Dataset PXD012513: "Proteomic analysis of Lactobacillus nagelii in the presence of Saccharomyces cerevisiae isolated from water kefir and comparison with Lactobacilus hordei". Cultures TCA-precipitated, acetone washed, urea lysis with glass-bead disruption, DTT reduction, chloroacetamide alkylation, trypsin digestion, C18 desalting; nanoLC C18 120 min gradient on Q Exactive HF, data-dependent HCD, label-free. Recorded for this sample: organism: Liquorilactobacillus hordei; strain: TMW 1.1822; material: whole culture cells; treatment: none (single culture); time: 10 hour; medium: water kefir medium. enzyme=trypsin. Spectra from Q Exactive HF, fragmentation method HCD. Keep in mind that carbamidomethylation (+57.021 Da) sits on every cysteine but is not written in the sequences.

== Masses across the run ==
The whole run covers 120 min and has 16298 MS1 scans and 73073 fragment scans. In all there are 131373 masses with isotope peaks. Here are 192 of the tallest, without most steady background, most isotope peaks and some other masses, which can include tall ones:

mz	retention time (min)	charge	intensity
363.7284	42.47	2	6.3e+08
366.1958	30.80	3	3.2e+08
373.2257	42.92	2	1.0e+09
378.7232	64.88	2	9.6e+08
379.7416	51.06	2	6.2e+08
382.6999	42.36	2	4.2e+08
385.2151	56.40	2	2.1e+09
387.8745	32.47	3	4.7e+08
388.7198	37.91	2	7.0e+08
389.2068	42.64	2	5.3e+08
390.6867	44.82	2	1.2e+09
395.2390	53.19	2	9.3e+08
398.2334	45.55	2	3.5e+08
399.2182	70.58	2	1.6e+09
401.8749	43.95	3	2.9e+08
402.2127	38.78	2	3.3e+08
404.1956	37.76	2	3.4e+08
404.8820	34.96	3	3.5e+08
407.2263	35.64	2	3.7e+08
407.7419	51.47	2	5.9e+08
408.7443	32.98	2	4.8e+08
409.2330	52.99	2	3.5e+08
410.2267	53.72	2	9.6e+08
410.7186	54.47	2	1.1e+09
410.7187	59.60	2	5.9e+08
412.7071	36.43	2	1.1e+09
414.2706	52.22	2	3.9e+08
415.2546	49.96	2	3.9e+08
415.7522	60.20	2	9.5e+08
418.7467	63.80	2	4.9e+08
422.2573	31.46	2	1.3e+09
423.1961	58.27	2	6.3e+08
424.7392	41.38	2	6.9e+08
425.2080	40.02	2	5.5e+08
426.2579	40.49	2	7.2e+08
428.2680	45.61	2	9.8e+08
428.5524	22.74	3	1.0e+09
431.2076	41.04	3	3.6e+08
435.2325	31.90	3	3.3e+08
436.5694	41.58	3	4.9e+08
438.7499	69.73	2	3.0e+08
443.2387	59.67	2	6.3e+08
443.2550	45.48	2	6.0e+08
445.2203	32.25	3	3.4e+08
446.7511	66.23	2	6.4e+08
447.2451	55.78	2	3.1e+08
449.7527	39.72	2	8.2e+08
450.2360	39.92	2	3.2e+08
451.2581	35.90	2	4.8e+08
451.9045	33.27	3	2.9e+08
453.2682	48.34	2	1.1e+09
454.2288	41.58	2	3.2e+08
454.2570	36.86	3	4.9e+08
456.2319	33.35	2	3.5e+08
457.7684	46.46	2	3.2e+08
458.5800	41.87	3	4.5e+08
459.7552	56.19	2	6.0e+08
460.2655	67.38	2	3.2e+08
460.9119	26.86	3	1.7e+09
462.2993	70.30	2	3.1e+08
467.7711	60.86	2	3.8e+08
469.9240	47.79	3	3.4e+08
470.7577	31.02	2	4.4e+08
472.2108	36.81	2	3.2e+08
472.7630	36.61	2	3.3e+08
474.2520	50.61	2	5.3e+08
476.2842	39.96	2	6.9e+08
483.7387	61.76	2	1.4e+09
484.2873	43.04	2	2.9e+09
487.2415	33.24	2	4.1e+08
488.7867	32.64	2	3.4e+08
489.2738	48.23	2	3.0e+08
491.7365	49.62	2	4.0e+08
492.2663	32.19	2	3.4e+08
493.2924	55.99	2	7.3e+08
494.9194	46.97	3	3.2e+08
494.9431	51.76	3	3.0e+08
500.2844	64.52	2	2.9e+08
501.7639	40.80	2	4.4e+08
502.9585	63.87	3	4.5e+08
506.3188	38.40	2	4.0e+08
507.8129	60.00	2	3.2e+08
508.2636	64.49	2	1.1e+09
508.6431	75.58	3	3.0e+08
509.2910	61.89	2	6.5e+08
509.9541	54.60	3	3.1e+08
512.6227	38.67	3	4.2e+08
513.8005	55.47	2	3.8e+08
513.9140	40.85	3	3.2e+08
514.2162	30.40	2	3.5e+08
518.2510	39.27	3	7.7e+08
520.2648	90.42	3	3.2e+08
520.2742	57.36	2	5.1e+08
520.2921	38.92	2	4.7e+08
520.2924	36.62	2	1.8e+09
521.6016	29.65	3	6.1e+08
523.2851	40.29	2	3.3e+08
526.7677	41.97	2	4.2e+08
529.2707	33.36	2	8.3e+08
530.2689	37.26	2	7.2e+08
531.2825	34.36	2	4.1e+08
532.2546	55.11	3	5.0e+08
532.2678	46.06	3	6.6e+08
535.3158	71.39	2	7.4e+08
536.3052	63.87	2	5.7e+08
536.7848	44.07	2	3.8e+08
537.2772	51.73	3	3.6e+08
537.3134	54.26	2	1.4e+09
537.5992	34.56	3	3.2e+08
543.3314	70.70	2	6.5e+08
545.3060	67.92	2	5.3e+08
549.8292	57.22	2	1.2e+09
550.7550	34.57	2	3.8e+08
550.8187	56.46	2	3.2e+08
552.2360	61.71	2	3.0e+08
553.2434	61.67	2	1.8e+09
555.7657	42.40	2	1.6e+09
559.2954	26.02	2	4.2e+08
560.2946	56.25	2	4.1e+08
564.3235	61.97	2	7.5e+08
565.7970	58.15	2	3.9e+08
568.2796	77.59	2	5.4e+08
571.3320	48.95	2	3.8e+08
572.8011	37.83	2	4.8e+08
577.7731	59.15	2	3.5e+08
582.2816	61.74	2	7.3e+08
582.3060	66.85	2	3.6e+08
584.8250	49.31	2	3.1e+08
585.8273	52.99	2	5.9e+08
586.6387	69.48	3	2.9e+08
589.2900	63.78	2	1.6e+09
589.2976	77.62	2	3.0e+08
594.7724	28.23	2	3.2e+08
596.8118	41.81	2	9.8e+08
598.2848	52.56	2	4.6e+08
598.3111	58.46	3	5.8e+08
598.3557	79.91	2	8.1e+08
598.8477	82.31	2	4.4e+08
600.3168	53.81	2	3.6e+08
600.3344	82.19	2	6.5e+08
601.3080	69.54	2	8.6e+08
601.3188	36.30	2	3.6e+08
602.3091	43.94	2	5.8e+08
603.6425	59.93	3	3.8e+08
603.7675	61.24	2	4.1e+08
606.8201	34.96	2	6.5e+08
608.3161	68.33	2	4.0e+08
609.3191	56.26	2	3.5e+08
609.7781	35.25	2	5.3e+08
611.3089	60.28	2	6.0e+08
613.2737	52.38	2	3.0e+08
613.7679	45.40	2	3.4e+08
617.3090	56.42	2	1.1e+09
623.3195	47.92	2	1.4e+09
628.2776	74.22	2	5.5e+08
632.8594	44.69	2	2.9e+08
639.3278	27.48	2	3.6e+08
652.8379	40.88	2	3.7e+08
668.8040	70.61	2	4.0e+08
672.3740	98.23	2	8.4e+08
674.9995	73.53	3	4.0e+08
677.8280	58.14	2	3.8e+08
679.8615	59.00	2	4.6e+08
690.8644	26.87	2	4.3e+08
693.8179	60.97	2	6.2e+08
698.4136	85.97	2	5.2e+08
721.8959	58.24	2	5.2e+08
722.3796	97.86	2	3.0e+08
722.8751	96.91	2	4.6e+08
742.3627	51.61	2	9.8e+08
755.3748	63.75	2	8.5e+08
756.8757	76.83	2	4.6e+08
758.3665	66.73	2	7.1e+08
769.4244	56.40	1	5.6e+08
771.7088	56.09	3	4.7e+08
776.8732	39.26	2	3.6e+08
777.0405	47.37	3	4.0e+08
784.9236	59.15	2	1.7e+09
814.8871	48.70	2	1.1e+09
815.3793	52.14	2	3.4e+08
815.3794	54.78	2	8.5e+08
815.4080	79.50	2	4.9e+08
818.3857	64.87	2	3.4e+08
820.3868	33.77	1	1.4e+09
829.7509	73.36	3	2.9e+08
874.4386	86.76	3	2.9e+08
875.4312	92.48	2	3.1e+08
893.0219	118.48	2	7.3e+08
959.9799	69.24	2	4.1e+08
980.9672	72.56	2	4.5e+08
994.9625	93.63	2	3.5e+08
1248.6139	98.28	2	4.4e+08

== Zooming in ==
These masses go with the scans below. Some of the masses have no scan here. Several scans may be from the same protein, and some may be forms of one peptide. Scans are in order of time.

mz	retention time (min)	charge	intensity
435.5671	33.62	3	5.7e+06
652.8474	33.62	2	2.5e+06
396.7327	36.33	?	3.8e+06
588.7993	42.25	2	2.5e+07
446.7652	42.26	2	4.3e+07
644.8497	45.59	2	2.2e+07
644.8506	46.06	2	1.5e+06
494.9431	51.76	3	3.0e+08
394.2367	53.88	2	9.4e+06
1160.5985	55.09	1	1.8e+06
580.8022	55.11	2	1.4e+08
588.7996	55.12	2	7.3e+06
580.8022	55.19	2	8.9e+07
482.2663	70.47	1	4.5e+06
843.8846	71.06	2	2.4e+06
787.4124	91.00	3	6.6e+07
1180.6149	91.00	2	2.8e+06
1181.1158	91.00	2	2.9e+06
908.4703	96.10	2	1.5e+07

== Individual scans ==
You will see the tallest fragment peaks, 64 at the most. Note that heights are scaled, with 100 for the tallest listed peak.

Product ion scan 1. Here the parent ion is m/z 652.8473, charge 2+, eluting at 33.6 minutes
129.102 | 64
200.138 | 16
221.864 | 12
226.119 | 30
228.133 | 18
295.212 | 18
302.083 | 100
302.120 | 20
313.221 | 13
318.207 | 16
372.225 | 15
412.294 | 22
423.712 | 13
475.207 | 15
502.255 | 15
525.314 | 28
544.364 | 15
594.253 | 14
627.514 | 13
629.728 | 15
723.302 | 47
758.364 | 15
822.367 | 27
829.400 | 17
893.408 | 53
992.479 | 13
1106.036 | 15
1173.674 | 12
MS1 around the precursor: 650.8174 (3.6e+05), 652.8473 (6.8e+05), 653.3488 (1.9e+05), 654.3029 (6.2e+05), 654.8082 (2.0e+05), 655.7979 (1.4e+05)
Call: KALVAVEGDM(ox)QK
ID confidence: very strong
Interpreted peaks: 129.102 = y1-18 | 200.138 = b2 | 295.212 = b3-18 | 313.221 = b3 | 412.294 = b4 | 594.253 = y5 | 723.302 = y6 | 822.367 = y7 | 893.408 = y8 | 992.479 = y9

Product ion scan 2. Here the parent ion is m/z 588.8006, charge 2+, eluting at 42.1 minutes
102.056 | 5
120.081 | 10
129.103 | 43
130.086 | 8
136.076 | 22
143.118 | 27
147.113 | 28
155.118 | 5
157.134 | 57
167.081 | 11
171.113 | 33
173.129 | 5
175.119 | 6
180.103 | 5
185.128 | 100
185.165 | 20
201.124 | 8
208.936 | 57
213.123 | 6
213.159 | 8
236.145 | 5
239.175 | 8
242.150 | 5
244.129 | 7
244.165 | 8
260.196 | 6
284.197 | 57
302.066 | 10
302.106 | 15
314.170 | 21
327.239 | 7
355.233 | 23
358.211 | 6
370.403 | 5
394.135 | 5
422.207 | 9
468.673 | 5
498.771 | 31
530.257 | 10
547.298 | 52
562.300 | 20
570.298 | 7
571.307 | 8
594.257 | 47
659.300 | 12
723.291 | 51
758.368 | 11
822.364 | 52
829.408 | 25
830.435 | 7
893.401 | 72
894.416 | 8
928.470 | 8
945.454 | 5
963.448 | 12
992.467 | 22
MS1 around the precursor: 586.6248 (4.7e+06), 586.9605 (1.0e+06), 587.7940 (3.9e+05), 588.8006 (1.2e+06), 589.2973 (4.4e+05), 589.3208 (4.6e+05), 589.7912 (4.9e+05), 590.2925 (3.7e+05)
Compared with scan 1, the neutral mass is about 128.09 Da lighter. The peaks in common include that scan's y5, y6, y7, y8 and y9. Moved by the same mass: that scan's b3 to 185.128 (b2 here), b4 to 284.197 (b3 here).
Call: ALVAVEGDM(ox)QK
ID confidence: very strong
Interpreted peaks: 102.056 = imm. E | 129.103 = y1-18 | 130.086 = y1-17 | 143.118 = internal VA-28 | 147.113 = y1 | 157.134 = a2 | 171.113 = internal VA | 185.128 = b2 | 185.165 = internal LV-28 | 213.159 = internal LV | 284.197 = b3 | 327.239 = a4 | 355.233 = b4 | 358.211 = y3-64 | 422.207 = y3 | 530.257 = y5-64 | 594.257 = y5 | 659.300 = y6-64 | 723.291 = y6 | 758.368 = y7-64 | 822.364 = y7 | 829.408 = y8-64 | 893.401 = y8 | 928.470 = y9-64 | 992.467 = y9

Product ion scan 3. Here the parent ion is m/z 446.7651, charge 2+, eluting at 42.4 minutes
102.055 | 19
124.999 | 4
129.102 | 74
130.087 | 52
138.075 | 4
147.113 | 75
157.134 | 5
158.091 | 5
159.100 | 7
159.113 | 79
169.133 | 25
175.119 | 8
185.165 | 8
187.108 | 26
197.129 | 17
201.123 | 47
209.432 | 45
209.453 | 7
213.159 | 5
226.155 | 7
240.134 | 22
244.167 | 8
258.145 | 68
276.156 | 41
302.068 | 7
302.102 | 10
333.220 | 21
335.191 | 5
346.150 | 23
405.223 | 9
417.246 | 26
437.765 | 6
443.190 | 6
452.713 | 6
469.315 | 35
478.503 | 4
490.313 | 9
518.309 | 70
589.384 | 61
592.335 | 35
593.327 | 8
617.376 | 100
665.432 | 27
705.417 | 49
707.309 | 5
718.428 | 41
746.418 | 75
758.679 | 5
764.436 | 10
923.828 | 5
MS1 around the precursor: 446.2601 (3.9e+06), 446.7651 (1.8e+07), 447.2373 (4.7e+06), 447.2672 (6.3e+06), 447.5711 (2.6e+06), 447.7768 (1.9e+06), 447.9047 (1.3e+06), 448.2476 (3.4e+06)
Call: RFTLVEK
ID confidence: moderate
Interpreted peaks: 102.055 = imm. E | 129.102 = y1-18 | 130.087 = y1-17 | 147.113 = y1 | 258.145 = y2-18 | 276.156 = y2 | 405.223 = b3 | 490.313 = a4 | 518.309 = b4 | 589.384 = a5 | 617.376 = b5 | 718.428 = a6 | 746.418 = b6

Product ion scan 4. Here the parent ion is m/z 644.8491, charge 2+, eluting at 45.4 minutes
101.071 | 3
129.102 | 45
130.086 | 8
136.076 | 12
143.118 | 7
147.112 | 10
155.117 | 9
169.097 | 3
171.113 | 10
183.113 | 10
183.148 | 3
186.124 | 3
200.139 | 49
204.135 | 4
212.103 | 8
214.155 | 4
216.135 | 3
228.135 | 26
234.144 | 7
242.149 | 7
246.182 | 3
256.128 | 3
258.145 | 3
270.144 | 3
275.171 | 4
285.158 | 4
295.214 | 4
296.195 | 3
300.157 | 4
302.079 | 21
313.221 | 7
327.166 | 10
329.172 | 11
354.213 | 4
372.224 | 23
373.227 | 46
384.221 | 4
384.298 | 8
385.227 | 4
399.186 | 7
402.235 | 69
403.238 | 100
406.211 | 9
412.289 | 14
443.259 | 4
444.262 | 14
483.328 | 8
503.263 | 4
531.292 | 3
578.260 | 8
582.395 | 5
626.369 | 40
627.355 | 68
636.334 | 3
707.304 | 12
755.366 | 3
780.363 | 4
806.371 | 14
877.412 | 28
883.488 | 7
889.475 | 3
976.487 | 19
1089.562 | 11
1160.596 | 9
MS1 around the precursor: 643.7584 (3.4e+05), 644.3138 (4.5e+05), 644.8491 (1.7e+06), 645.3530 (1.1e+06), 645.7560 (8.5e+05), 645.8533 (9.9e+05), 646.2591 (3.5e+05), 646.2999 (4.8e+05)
Relative to scan 1, the neutral mass is about 16.00 Da lighter. Recurring here: scan 1's b2, b3 and b4. Shifted by that mass: that scan's y5 to 578.260, y6 to 707.304, y7 to 806.371, y8 to 877.412.
Call: KALVAVEGDMQK
ID confidence: very strong
Interpreted peaks: 101.071 = imm. Q | 129.102 = y1-18 | 130.086 = y1-17 | 147.112 = y1 | 183.113 = b2-17 | 200.139 = b2 | 258.145 = y2-17 | 275.171 = y2 | 295.214 = b3-18 | 296.195 = b3-17 | 300.157 = internal AVE | 313.221 = b3 | 384.298 = a4 | 406.211 = y3 | 412.289 = b4 | 483.328 = b5 | 578.260 = y5 | 582.395 = b6 | 636.334 = precursor-17(2+) | 707.304 = y6 | 806.371 = y7 | 877.412 = y8 | 883.488 = b9 | 1089.562 = y10 | 1160.596 = y11

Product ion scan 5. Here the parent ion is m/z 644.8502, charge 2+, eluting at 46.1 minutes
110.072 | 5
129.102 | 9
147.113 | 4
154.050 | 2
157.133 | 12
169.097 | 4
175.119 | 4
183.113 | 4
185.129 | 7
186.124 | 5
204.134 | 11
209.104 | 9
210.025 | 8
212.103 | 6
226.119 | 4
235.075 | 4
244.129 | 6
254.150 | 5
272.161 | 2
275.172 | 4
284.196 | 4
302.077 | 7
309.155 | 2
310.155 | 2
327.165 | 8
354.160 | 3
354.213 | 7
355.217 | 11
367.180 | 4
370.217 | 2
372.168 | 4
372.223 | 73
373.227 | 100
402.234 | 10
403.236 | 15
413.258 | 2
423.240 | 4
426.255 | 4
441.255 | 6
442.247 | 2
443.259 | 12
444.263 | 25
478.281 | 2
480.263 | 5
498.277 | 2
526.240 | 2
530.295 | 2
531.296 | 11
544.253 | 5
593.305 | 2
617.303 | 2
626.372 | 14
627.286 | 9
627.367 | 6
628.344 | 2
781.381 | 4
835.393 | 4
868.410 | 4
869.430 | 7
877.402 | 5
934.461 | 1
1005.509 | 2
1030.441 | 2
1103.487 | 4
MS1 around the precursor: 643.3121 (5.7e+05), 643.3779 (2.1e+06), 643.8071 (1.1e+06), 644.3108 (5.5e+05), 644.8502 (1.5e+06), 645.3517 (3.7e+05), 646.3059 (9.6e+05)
The same precursor as scan 4. Shared peaks include that scan's y1, y2 and y8.
Call: KALVAVEGDMQK
ID confidence: strong
Interpreted peaks: 129.102 = y1-18 | 147.113 = y1 | 183.113 = b2-17 | 275.172 = y2 | 354.160 = y6(2+) | 442.247 = b9(2+) | 877.402 = y8

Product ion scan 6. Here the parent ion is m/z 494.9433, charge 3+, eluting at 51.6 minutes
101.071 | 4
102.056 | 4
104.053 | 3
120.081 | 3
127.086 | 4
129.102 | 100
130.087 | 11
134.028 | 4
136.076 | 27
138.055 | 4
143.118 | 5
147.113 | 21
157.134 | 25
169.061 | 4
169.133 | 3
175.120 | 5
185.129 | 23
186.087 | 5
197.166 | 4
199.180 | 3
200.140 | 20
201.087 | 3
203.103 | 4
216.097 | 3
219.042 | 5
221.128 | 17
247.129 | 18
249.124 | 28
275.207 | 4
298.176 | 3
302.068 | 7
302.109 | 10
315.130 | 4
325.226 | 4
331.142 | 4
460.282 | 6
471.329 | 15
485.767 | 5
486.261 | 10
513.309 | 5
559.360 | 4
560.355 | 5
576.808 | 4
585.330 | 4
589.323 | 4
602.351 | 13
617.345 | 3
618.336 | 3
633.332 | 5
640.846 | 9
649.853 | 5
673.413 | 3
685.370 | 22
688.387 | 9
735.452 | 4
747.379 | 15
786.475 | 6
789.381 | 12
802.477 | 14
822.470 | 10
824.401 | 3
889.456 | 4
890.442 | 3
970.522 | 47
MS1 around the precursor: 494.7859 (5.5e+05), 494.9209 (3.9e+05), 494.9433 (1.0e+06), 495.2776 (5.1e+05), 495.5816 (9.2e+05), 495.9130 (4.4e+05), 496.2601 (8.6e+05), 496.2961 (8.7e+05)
Call: IAEAKPANVEEALK
ID confidence: very strong
Interpreted peaks: 102.056 = imm. E | 129.102 = y1-18 | 130.087 = y1-17 | 147.113 = y1 | 157.134 = a2 | 185.129 = b2 | 460.282 = y4 | 485.767 = y9(2+) | 513.309 = b5 | 576.808 = b11(2+) | 585.330 = y11(2+) | 589.323 = y5 | 640.846 = y12-18(2+) | 649.853 = y12(2+) | 685.370 = y13(2+) | 688.387 = y6 | 970.522 = y9

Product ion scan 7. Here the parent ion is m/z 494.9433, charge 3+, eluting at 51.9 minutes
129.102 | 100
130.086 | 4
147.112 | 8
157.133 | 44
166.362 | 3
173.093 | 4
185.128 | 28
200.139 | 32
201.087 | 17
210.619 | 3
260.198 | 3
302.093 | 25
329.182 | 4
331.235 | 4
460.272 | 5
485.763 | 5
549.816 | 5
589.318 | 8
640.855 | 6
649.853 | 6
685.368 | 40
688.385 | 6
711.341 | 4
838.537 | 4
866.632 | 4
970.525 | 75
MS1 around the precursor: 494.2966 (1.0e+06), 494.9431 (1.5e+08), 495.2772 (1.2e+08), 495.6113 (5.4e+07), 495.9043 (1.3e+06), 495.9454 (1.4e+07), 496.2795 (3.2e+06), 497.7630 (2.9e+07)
The same precursor as scan 6 and at about the same time. Recurring here: that scan's y1, y4, y5, y6, y9, y9(2+), y12(2+) and y13(2+).
Call: IAEAKPANVEEALK
ID confidence: very strong
Interpreted peaks: 129.102 = y1-18 | 130.086 = y1-17 | 147.112 = y1 | 157.133 = a2 | 173.093 = internal AE-28 | 185.128 = b2 | 200.139 = internal AK | 201.087 = internal AE | 260.198 = y2 | 329.182 = internal EAK | 331.235 = y3 | 460.272 = y4 | 485.763 = y9(2+) | 549.816 = y10(2+) | 589.318 = y5 | 640.855 = y12-18(2+) | 649.853 = y12(2+) | 685.368 = y13(2+) | 688.385 = y6 | 970.525 = y9

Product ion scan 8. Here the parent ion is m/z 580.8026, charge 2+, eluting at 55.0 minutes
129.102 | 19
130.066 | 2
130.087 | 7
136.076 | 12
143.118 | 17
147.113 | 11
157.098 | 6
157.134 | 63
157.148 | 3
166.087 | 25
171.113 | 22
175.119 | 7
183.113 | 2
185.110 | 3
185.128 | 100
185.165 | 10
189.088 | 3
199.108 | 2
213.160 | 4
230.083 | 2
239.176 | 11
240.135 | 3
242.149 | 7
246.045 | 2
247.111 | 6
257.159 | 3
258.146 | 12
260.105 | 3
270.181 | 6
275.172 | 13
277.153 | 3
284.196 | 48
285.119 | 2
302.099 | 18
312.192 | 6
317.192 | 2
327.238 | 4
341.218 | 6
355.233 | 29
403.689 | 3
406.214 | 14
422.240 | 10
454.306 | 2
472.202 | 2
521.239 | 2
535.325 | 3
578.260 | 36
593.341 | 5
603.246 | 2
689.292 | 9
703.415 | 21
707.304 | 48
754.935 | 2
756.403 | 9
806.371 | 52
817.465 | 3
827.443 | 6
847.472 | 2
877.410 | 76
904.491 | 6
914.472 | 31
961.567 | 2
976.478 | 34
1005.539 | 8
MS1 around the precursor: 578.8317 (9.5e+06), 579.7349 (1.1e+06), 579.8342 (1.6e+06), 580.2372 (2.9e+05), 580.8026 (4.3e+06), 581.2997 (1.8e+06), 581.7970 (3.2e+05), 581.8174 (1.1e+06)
Relative to scan 2, the neutral mass is about 16.00 Da lighter. The peaks in common include scan 2's b2, b3, b4 and y1. Shifted by that mass: scan 2's y3 to 406.214, y5 to 578.260, y6 to 707.304, y7 to 806.371, y8 to 877.410.
Call: ALVAVEGDMQK
ID confidence: very strong
Interpreted peaks: 129.102 = y1-18 | 130.087 = y1-17 | 143.118 = internal VA-28 | 147.113 = y1 | 157.134 = a2 | 171.113 = internal VA | 185.128 = b2 | 185.165 = internal LV-28 | 213.160 = internal LV | 257.159 = y2-18 | 258.146 = y2-17 | 260.105 = internal MQ | 270.181 = internal VAV | 275.172 = y2 | 284.196 = b3 | 302.099 = internal EGD | 327.238 = a4 | 355.233 = b4 | 403.689 = y7(2+) | 406.214 = y3 | 454.306 = b5 | 521.239 = y4 | 578.260 = y5 | 689.292 = y6-18 | 707.304 = y6 | 806.371 = y7 | 877.410 = y8 | 976.478 = y9

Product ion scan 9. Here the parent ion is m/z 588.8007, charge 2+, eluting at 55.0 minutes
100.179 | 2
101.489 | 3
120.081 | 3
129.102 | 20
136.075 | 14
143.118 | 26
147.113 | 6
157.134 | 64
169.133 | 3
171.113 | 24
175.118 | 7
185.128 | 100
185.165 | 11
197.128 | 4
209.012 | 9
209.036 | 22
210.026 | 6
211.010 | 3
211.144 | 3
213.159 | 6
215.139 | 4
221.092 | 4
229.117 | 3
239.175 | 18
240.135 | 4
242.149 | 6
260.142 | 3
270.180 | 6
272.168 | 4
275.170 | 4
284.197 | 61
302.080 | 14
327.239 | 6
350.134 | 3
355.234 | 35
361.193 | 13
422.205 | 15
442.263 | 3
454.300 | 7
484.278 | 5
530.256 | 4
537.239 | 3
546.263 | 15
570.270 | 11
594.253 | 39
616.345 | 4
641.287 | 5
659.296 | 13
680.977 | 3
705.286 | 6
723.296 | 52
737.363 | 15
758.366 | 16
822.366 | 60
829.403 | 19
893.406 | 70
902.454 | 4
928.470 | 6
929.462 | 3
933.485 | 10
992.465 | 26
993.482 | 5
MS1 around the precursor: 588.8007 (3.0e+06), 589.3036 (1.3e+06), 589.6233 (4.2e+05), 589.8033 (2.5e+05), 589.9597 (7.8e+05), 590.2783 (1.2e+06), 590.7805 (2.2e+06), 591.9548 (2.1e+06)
The same precursor as scan 2, but 13 min later. The peaks in common include that scan's b4, y1, y3, y5, y6, y7, y8 and y9.
Call: ALVAVEGDM(ox)QK
ID confidence: very strong
Interpreted peaks: 129.102 = y1-18 | 143.118 = internal VA-28 | 147.113 = y1 | 157.134 = a2 | 171.113 = internal VA | 185.128 = b2 | 185.165 = internal LV-28 | 213.159 = internal LV | 229.117 = internal VE | 270.180 = internal VAV | 275.170 = y2 | 284.197 = b3 | 327.239 = a4 | 355.234 = b4 | 422.205 = y3 | 454.300 = b5 | 530.256 = y5-64 | 537.239 = y4 | 594.253 = y5 | 659.296 = y6-64 | 705.286 = y6-18 | 723.296 = y6 | 758.366 = y7-64 | 822.366 = y7 | 829.403 = y8-64 | 893.406 = y8 | 928.470 = y9-64 | 992.465 = y9

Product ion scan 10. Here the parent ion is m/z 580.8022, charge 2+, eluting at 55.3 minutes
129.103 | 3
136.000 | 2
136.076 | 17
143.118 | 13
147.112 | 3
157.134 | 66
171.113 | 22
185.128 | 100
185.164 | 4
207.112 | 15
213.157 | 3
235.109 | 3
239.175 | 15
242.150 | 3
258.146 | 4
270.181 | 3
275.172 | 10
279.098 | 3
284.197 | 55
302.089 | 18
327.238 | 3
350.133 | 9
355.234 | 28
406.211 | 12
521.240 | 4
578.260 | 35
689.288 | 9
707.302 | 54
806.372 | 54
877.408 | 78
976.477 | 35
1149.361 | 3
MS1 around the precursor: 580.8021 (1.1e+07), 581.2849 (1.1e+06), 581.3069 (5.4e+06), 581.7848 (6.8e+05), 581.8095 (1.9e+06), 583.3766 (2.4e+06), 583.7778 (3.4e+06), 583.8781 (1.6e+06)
Same precursor as scan 8 and at about the same time. Recurring here: that scan's y2, y3, y4, y5, y6, y7, y8 and y9.
Call: ALVAVEGDMQK
ID confidence: very strong
Interpreted peaks: 129.103 = y1-18 | 143.118 = internal VA-28 | 147.112 = y1 | 157.134 = a2 | 171.113 = internal VA | 185.128 = b2 | 185.164 = internal LV-28 | 213.157 = internal LV | 258.146 = y2-17 | 270.181 = internal VAV | 275.172 = y2 | 284.197 = b3 | 327.238 = a4 | 355.234 = b4 | 406.211 = y3 | 521.240 = y4 | 578.260 = y5 | 689.288 = y6-18 | 707.302 = y6 | 806.372 = y7 | 877.408 = y8 | 976.477 = y9

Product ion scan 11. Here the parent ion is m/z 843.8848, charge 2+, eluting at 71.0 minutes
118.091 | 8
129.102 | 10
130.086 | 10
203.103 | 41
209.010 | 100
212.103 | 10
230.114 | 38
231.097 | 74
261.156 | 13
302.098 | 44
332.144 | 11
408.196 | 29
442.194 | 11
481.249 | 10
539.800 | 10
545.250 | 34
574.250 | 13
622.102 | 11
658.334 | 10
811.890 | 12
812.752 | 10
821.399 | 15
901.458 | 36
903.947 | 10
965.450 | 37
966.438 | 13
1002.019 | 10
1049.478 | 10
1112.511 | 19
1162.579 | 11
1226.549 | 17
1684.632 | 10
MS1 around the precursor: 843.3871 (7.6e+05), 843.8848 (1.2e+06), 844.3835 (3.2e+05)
Call: TETQNFGSYLHM(ox)GGK isolated at M+1
ID confidence: very strong
Interpreted peaks: 129.102 = y1-18 | 130.086 = y1-17 | 203.103 = a2 | 212.103 = internal TQ-18 | 230.114 = internal TQ | 231.097 = b2 | 261.156 = y3 | 332.144 = b3 | 408.196 = y4 | 442.194 = b4-18 | 481.249 = y5-64 | 545.250 = y5 | 574.250 = b5 | 658.334 = y6 | 821.399 = y7 | 901.458 = y9-64 | 965.450 = y9 | 1112.511 = y10 | 1226.549 = y11

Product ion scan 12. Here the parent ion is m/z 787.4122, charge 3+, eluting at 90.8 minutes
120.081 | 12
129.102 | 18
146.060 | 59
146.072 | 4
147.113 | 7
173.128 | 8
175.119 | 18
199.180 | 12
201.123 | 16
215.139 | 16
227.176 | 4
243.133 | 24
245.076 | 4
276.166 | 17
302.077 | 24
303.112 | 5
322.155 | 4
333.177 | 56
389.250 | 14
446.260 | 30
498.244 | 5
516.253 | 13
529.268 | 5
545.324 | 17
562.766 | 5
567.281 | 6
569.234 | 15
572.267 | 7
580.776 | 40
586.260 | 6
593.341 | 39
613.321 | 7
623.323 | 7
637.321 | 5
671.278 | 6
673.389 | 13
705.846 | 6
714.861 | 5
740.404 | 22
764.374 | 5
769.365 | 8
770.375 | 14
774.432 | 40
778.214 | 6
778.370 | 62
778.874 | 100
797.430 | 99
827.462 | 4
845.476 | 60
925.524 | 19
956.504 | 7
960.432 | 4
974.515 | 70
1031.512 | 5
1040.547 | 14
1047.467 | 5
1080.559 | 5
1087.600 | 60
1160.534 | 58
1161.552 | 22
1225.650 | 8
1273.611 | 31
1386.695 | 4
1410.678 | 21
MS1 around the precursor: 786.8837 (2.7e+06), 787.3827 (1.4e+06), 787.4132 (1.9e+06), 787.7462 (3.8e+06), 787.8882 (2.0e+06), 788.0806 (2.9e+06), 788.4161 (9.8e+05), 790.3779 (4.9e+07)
Call: ISTDKGTVNDEIIEATQVIGEK
ID confidence: very strong
Interpreted peaks: 129.102 = y1-18 | 147.113 = y1 | 173.128 = a2 | 199.180 = internal II-28 | 201.123 = b2 | 215.139 = internal EI-28 | 227.176 = internal II | 243.133 = internal EI | 245.076 = internal DE | 333.177 = y3 | 446.260 = y4 | 516.253 = b10(2+) | 545.324 = y5 | 572.267 = b11-17(2+) | 580.776 = b11(2+) | 637.321 = b12(2+) | 673.389 = y6 | 774.432 = y7 | 827.462 = y8-18 | 845.476 = y8 | 956.504 = y9-18 | 974.515 = y9 | 1031.512 = b10 | 1080.559 = y20(2+) | 1087.600 = y10 | 1160.534 = b11 | 1273.611 = b12 | 1386.695 = b13

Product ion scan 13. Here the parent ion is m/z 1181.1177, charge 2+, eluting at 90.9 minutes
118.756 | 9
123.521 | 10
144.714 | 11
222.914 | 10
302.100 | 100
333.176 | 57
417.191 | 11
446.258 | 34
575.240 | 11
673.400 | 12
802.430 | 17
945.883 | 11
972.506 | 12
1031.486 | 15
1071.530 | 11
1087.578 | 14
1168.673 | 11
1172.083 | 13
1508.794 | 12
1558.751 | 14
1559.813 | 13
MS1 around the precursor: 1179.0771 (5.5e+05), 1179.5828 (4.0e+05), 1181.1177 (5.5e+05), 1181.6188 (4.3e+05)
Call: ISTDKGTVNDEIIEATQVIGEK isolated at M+1
ID confidence: strong
Interpreted peaks: 333.176 = y3 | 417.191 = b4 | 446.258 = y4 | 673.400 = y6 | 802.430 = b8 | 972.506 = y18(2+) | 1031.486 = b10 | 1071.530 = y20-18(2+) | 1087.578 = y10 | 1172.083 = precursor-17(2+) | 1558.751 = y14

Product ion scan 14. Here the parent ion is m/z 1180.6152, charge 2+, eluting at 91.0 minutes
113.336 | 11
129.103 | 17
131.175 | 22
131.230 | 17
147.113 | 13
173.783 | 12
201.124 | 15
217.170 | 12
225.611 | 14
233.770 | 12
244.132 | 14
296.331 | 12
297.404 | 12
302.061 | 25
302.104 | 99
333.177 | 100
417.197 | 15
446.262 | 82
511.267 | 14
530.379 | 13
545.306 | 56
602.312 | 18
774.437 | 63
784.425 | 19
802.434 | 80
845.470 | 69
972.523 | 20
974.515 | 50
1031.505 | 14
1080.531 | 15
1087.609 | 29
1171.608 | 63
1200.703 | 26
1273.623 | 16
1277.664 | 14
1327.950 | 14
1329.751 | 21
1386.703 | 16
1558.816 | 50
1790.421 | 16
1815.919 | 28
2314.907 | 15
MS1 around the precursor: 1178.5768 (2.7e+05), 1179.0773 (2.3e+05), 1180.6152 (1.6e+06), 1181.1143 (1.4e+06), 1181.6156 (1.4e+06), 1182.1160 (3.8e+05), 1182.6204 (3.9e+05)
The same neutral mass as scan 12, at another charge and at about the same time. Shared peaks include that scan's b13, y1, y3, y4, y7, y8, y9 and y10.
Call: ISTDKGTVNDEIIEATQVIGEK
ID confidence: very strong
Interpreted peaks: 129.103 = y1-18 | 147.113 = y1 | 201.124 = b2 | 244.132 = internal DK | 333.177 = y3 | 417.197 = b4 | 446.262 = y4 | 602.312 = b6 | 774.437 = y7 | 784.425 = b8-18 | 802.434 = b8 | 845.470 = y8 | 972.523 = y18(2+) | 974.515 = y9 | 1031.505 = b10 | 1087.609 = y10 | 1171.608 = precursor-18(2+) | 1200.703 = y11 | 1273.623 = b12 | 1329.751 = y12 | 1386.703 = b13 | 1558.816 = y14 | 1815.919 = b17

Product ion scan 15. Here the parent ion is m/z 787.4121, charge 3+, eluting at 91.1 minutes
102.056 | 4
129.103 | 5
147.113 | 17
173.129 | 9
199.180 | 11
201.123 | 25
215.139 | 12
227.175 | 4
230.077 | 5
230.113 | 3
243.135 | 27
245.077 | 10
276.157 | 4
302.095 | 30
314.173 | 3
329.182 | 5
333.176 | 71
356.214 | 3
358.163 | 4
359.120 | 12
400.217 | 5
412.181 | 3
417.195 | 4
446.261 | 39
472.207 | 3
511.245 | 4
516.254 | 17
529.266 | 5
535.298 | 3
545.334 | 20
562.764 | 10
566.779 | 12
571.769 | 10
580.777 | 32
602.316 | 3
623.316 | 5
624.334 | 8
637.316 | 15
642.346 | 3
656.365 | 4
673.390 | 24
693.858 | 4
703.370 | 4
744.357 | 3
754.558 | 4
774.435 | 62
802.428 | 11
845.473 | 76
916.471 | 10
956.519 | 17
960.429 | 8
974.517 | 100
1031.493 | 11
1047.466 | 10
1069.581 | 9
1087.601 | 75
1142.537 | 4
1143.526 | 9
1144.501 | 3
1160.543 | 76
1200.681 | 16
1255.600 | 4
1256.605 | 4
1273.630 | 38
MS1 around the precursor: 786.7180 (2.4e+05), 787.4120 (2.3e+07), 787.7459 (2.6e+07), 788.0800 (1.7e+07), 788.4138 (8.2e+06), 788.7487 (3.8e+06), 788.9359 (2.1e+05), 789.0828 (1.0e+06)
Same precursor as scan 12 and at about the same time. Shared peaks include that scan's y3, y4, y5, y6, y7, y8, y9 and y10.
Call: ISTDKGTVNDEIIEATQVIGEK
ID confidence: very strong
Interpreted peaks: 102.056 = imm. E | 129.103 = y1-18 | 147.113 = y1 | 173.129 = a2 | 199.180 = internal II-28 | 201.123 = b2 | 215.139 = internal EI-28 | 227.175 = internal II | 230.077 = internal ND | 230.113 = internal TQ | 243.135 = internal EI | 245.077 = internal DE | 276.157 = y2 | 314.173 = internal IEA | 329.182 = internal TQV | 333.176 = y3 | 358.163 = internal DEI | 359.120 = internal NDE | 400.217 = internal ATQV | 417.195 = b4 | 446.261 = y4 | 472.207 = internal NDEI | 516.254 = b10(2+) | 535.298 = y10-18(2+) | 545.334 = y5 | 571.769 = b11-18(2+) | 580.777 = b11(2+) | 602.316 = b6 | 637.316 = b12(2+) | 656.365 = y6-17 | 673.390 = y6 | 693.858 = b13(2+) | 703.370 = b7 | 774.435 = y7 | 802.428 = b8 | 845.473 = y8 | 916.471 = b9 | 974.517 = y9 | 1031.493 = b10 | 1069.581 = y10-18 | 1087.601 = y10 | 1142.537 = b11-18 | 1143.526 = b11-17 | 1160.543 = b11 | 1200.681 = y11 | 1255.600 = b12-18 | 1256.605 = b12-17 | 1273.630 = b12

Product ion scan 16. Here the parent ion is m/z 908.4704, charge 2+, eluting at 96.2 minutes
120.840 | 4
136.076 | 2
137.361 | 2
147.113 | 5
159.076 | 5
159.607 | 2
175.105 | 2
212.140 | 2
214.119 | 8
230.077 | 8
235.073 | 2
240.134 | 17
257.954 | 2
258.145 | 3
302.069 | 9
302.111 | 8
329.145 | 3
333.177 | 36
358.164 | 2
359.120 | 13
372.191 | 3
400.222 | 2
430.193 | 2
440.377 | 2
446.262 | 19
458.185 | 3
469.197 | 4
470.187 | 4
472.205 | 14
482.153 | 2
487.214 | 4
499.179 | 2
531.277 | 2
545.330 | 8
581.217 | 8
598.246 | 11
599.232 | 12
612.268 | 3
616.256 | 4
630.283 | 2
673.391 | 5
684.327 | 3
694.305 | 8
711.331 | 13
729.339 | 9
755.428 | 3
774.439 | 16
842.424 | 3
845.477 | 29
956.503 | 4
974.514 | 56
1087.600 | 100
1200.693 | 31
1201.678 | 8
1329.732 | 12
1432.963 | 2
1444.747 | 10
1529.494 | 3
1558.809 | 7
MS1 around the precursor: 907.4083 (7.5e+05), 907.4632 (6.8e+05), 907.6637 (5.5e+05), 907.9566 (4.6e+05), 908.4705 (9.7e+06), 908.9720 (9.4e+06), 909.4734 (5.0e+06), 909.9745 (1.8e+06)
Against scan 15, this peptide measures about 544.29 Da lighter. The peaks in common include scan 15's y4, y5, y6, y7, y8, y9, y10 and y11. Shifted by that mass: scan 15's b7 to 159.076 (b2 here), b8 to 258.145 (b3 here), b9 to 372.191 (b4 here), b10 to 487.214 (b5 here), b11 to 616.256 (b6 here).
Call: GTVNDEIIEATQVIGEK
ID confidence: very strong
Interpreted peaks: 147.113 = y1 | 159.076 = b2 | 214.119 = internal VN | 230.077 = internal ND | 240.134 = b3-18 | 258.145 = b3 | 329.145 = internal VND | 333.177 = y3 | 358.164 = internal DEI | 359.120 = internal NDE | 372.191 = b4 | 400.222 = internal ATQV | 430.193 = internal TVND | 446.262 = y4 | 469.197 = b5-18 | 470.187 = b5-17 | 472.205 = internal NDEI | 487.214 = b5 | 545.330 = y5 | 598.246 = b6-18 | 599.232 = b6-17 | 616.256 = b6 | 673.391 = y6 | 711.331 = b7-18 | 729.339 = b7 | 774.439 = y7 | 842.424 = b8 | 845.477 = y8 | 956.503 = y9-18 | 974.514 = y9 | 1087.600 = y10 | 1200.693 = y11 | 1329.732 = y12 | 1444.747 = y13 | 1558.809 = y14

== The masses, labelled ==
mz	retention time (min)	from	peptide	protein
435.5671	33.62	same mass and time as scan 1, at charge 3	KALVAVEGDM(ox)QK	tsf
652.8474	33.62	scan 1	KALVAVEGDM(ox)QK	tsf
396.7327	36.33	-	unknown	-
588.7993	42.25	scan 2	ALVAVEGDM(ox)QK	tsf
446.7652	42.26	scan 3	RFTLVEK (uncertain)	tsf, if the peptide is right
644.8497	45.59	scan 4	KALVAVEGDMQK	tsf
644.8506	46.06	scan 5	KALVAVEGDMQK	tsf
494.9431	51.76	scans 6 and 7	IAEAKPANVEEALK	tsf
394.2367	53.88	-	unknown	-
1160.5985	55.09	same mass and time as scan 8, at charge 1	ALVAVEGDMQK	tsf
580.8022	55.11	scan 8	ALVAVEGDMQK	tsf
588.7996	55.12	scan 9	ALVAVEGDM(ox)QK	tsf
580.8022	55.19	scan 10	ALVAVEGDMQK	tsf
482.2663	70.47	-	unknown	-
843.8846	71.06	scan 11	TETQNFGSYLHM(ox)GGK isolated at M+1	tsf
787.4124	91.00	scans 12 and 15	ISTDKGTVNDEIIEATQVIGEK	tsf
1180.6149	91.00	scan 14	ISTDKGTVNDEIIEATQVIGEK	tsf
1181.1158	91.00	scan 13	ISTDKGTVNDEIIEATQVIGEK isolated at M+1	tsf
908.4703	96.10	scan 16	GTVNDEIIEATQVIGEK	tsf

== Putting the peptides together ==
- Scans 1, 2, 4, 5, 6, 7, 8, 9, 10, 11, 12, 13, 14, 15 and 16: 6 peptides of Elongation factor Ts (tsf, A0A3Q8CM13, Liquorilactobacillus hordei). These scans cover residues 25-36, 100-135 and 147-161 of its 292 residues. Scan 3 may belong here too.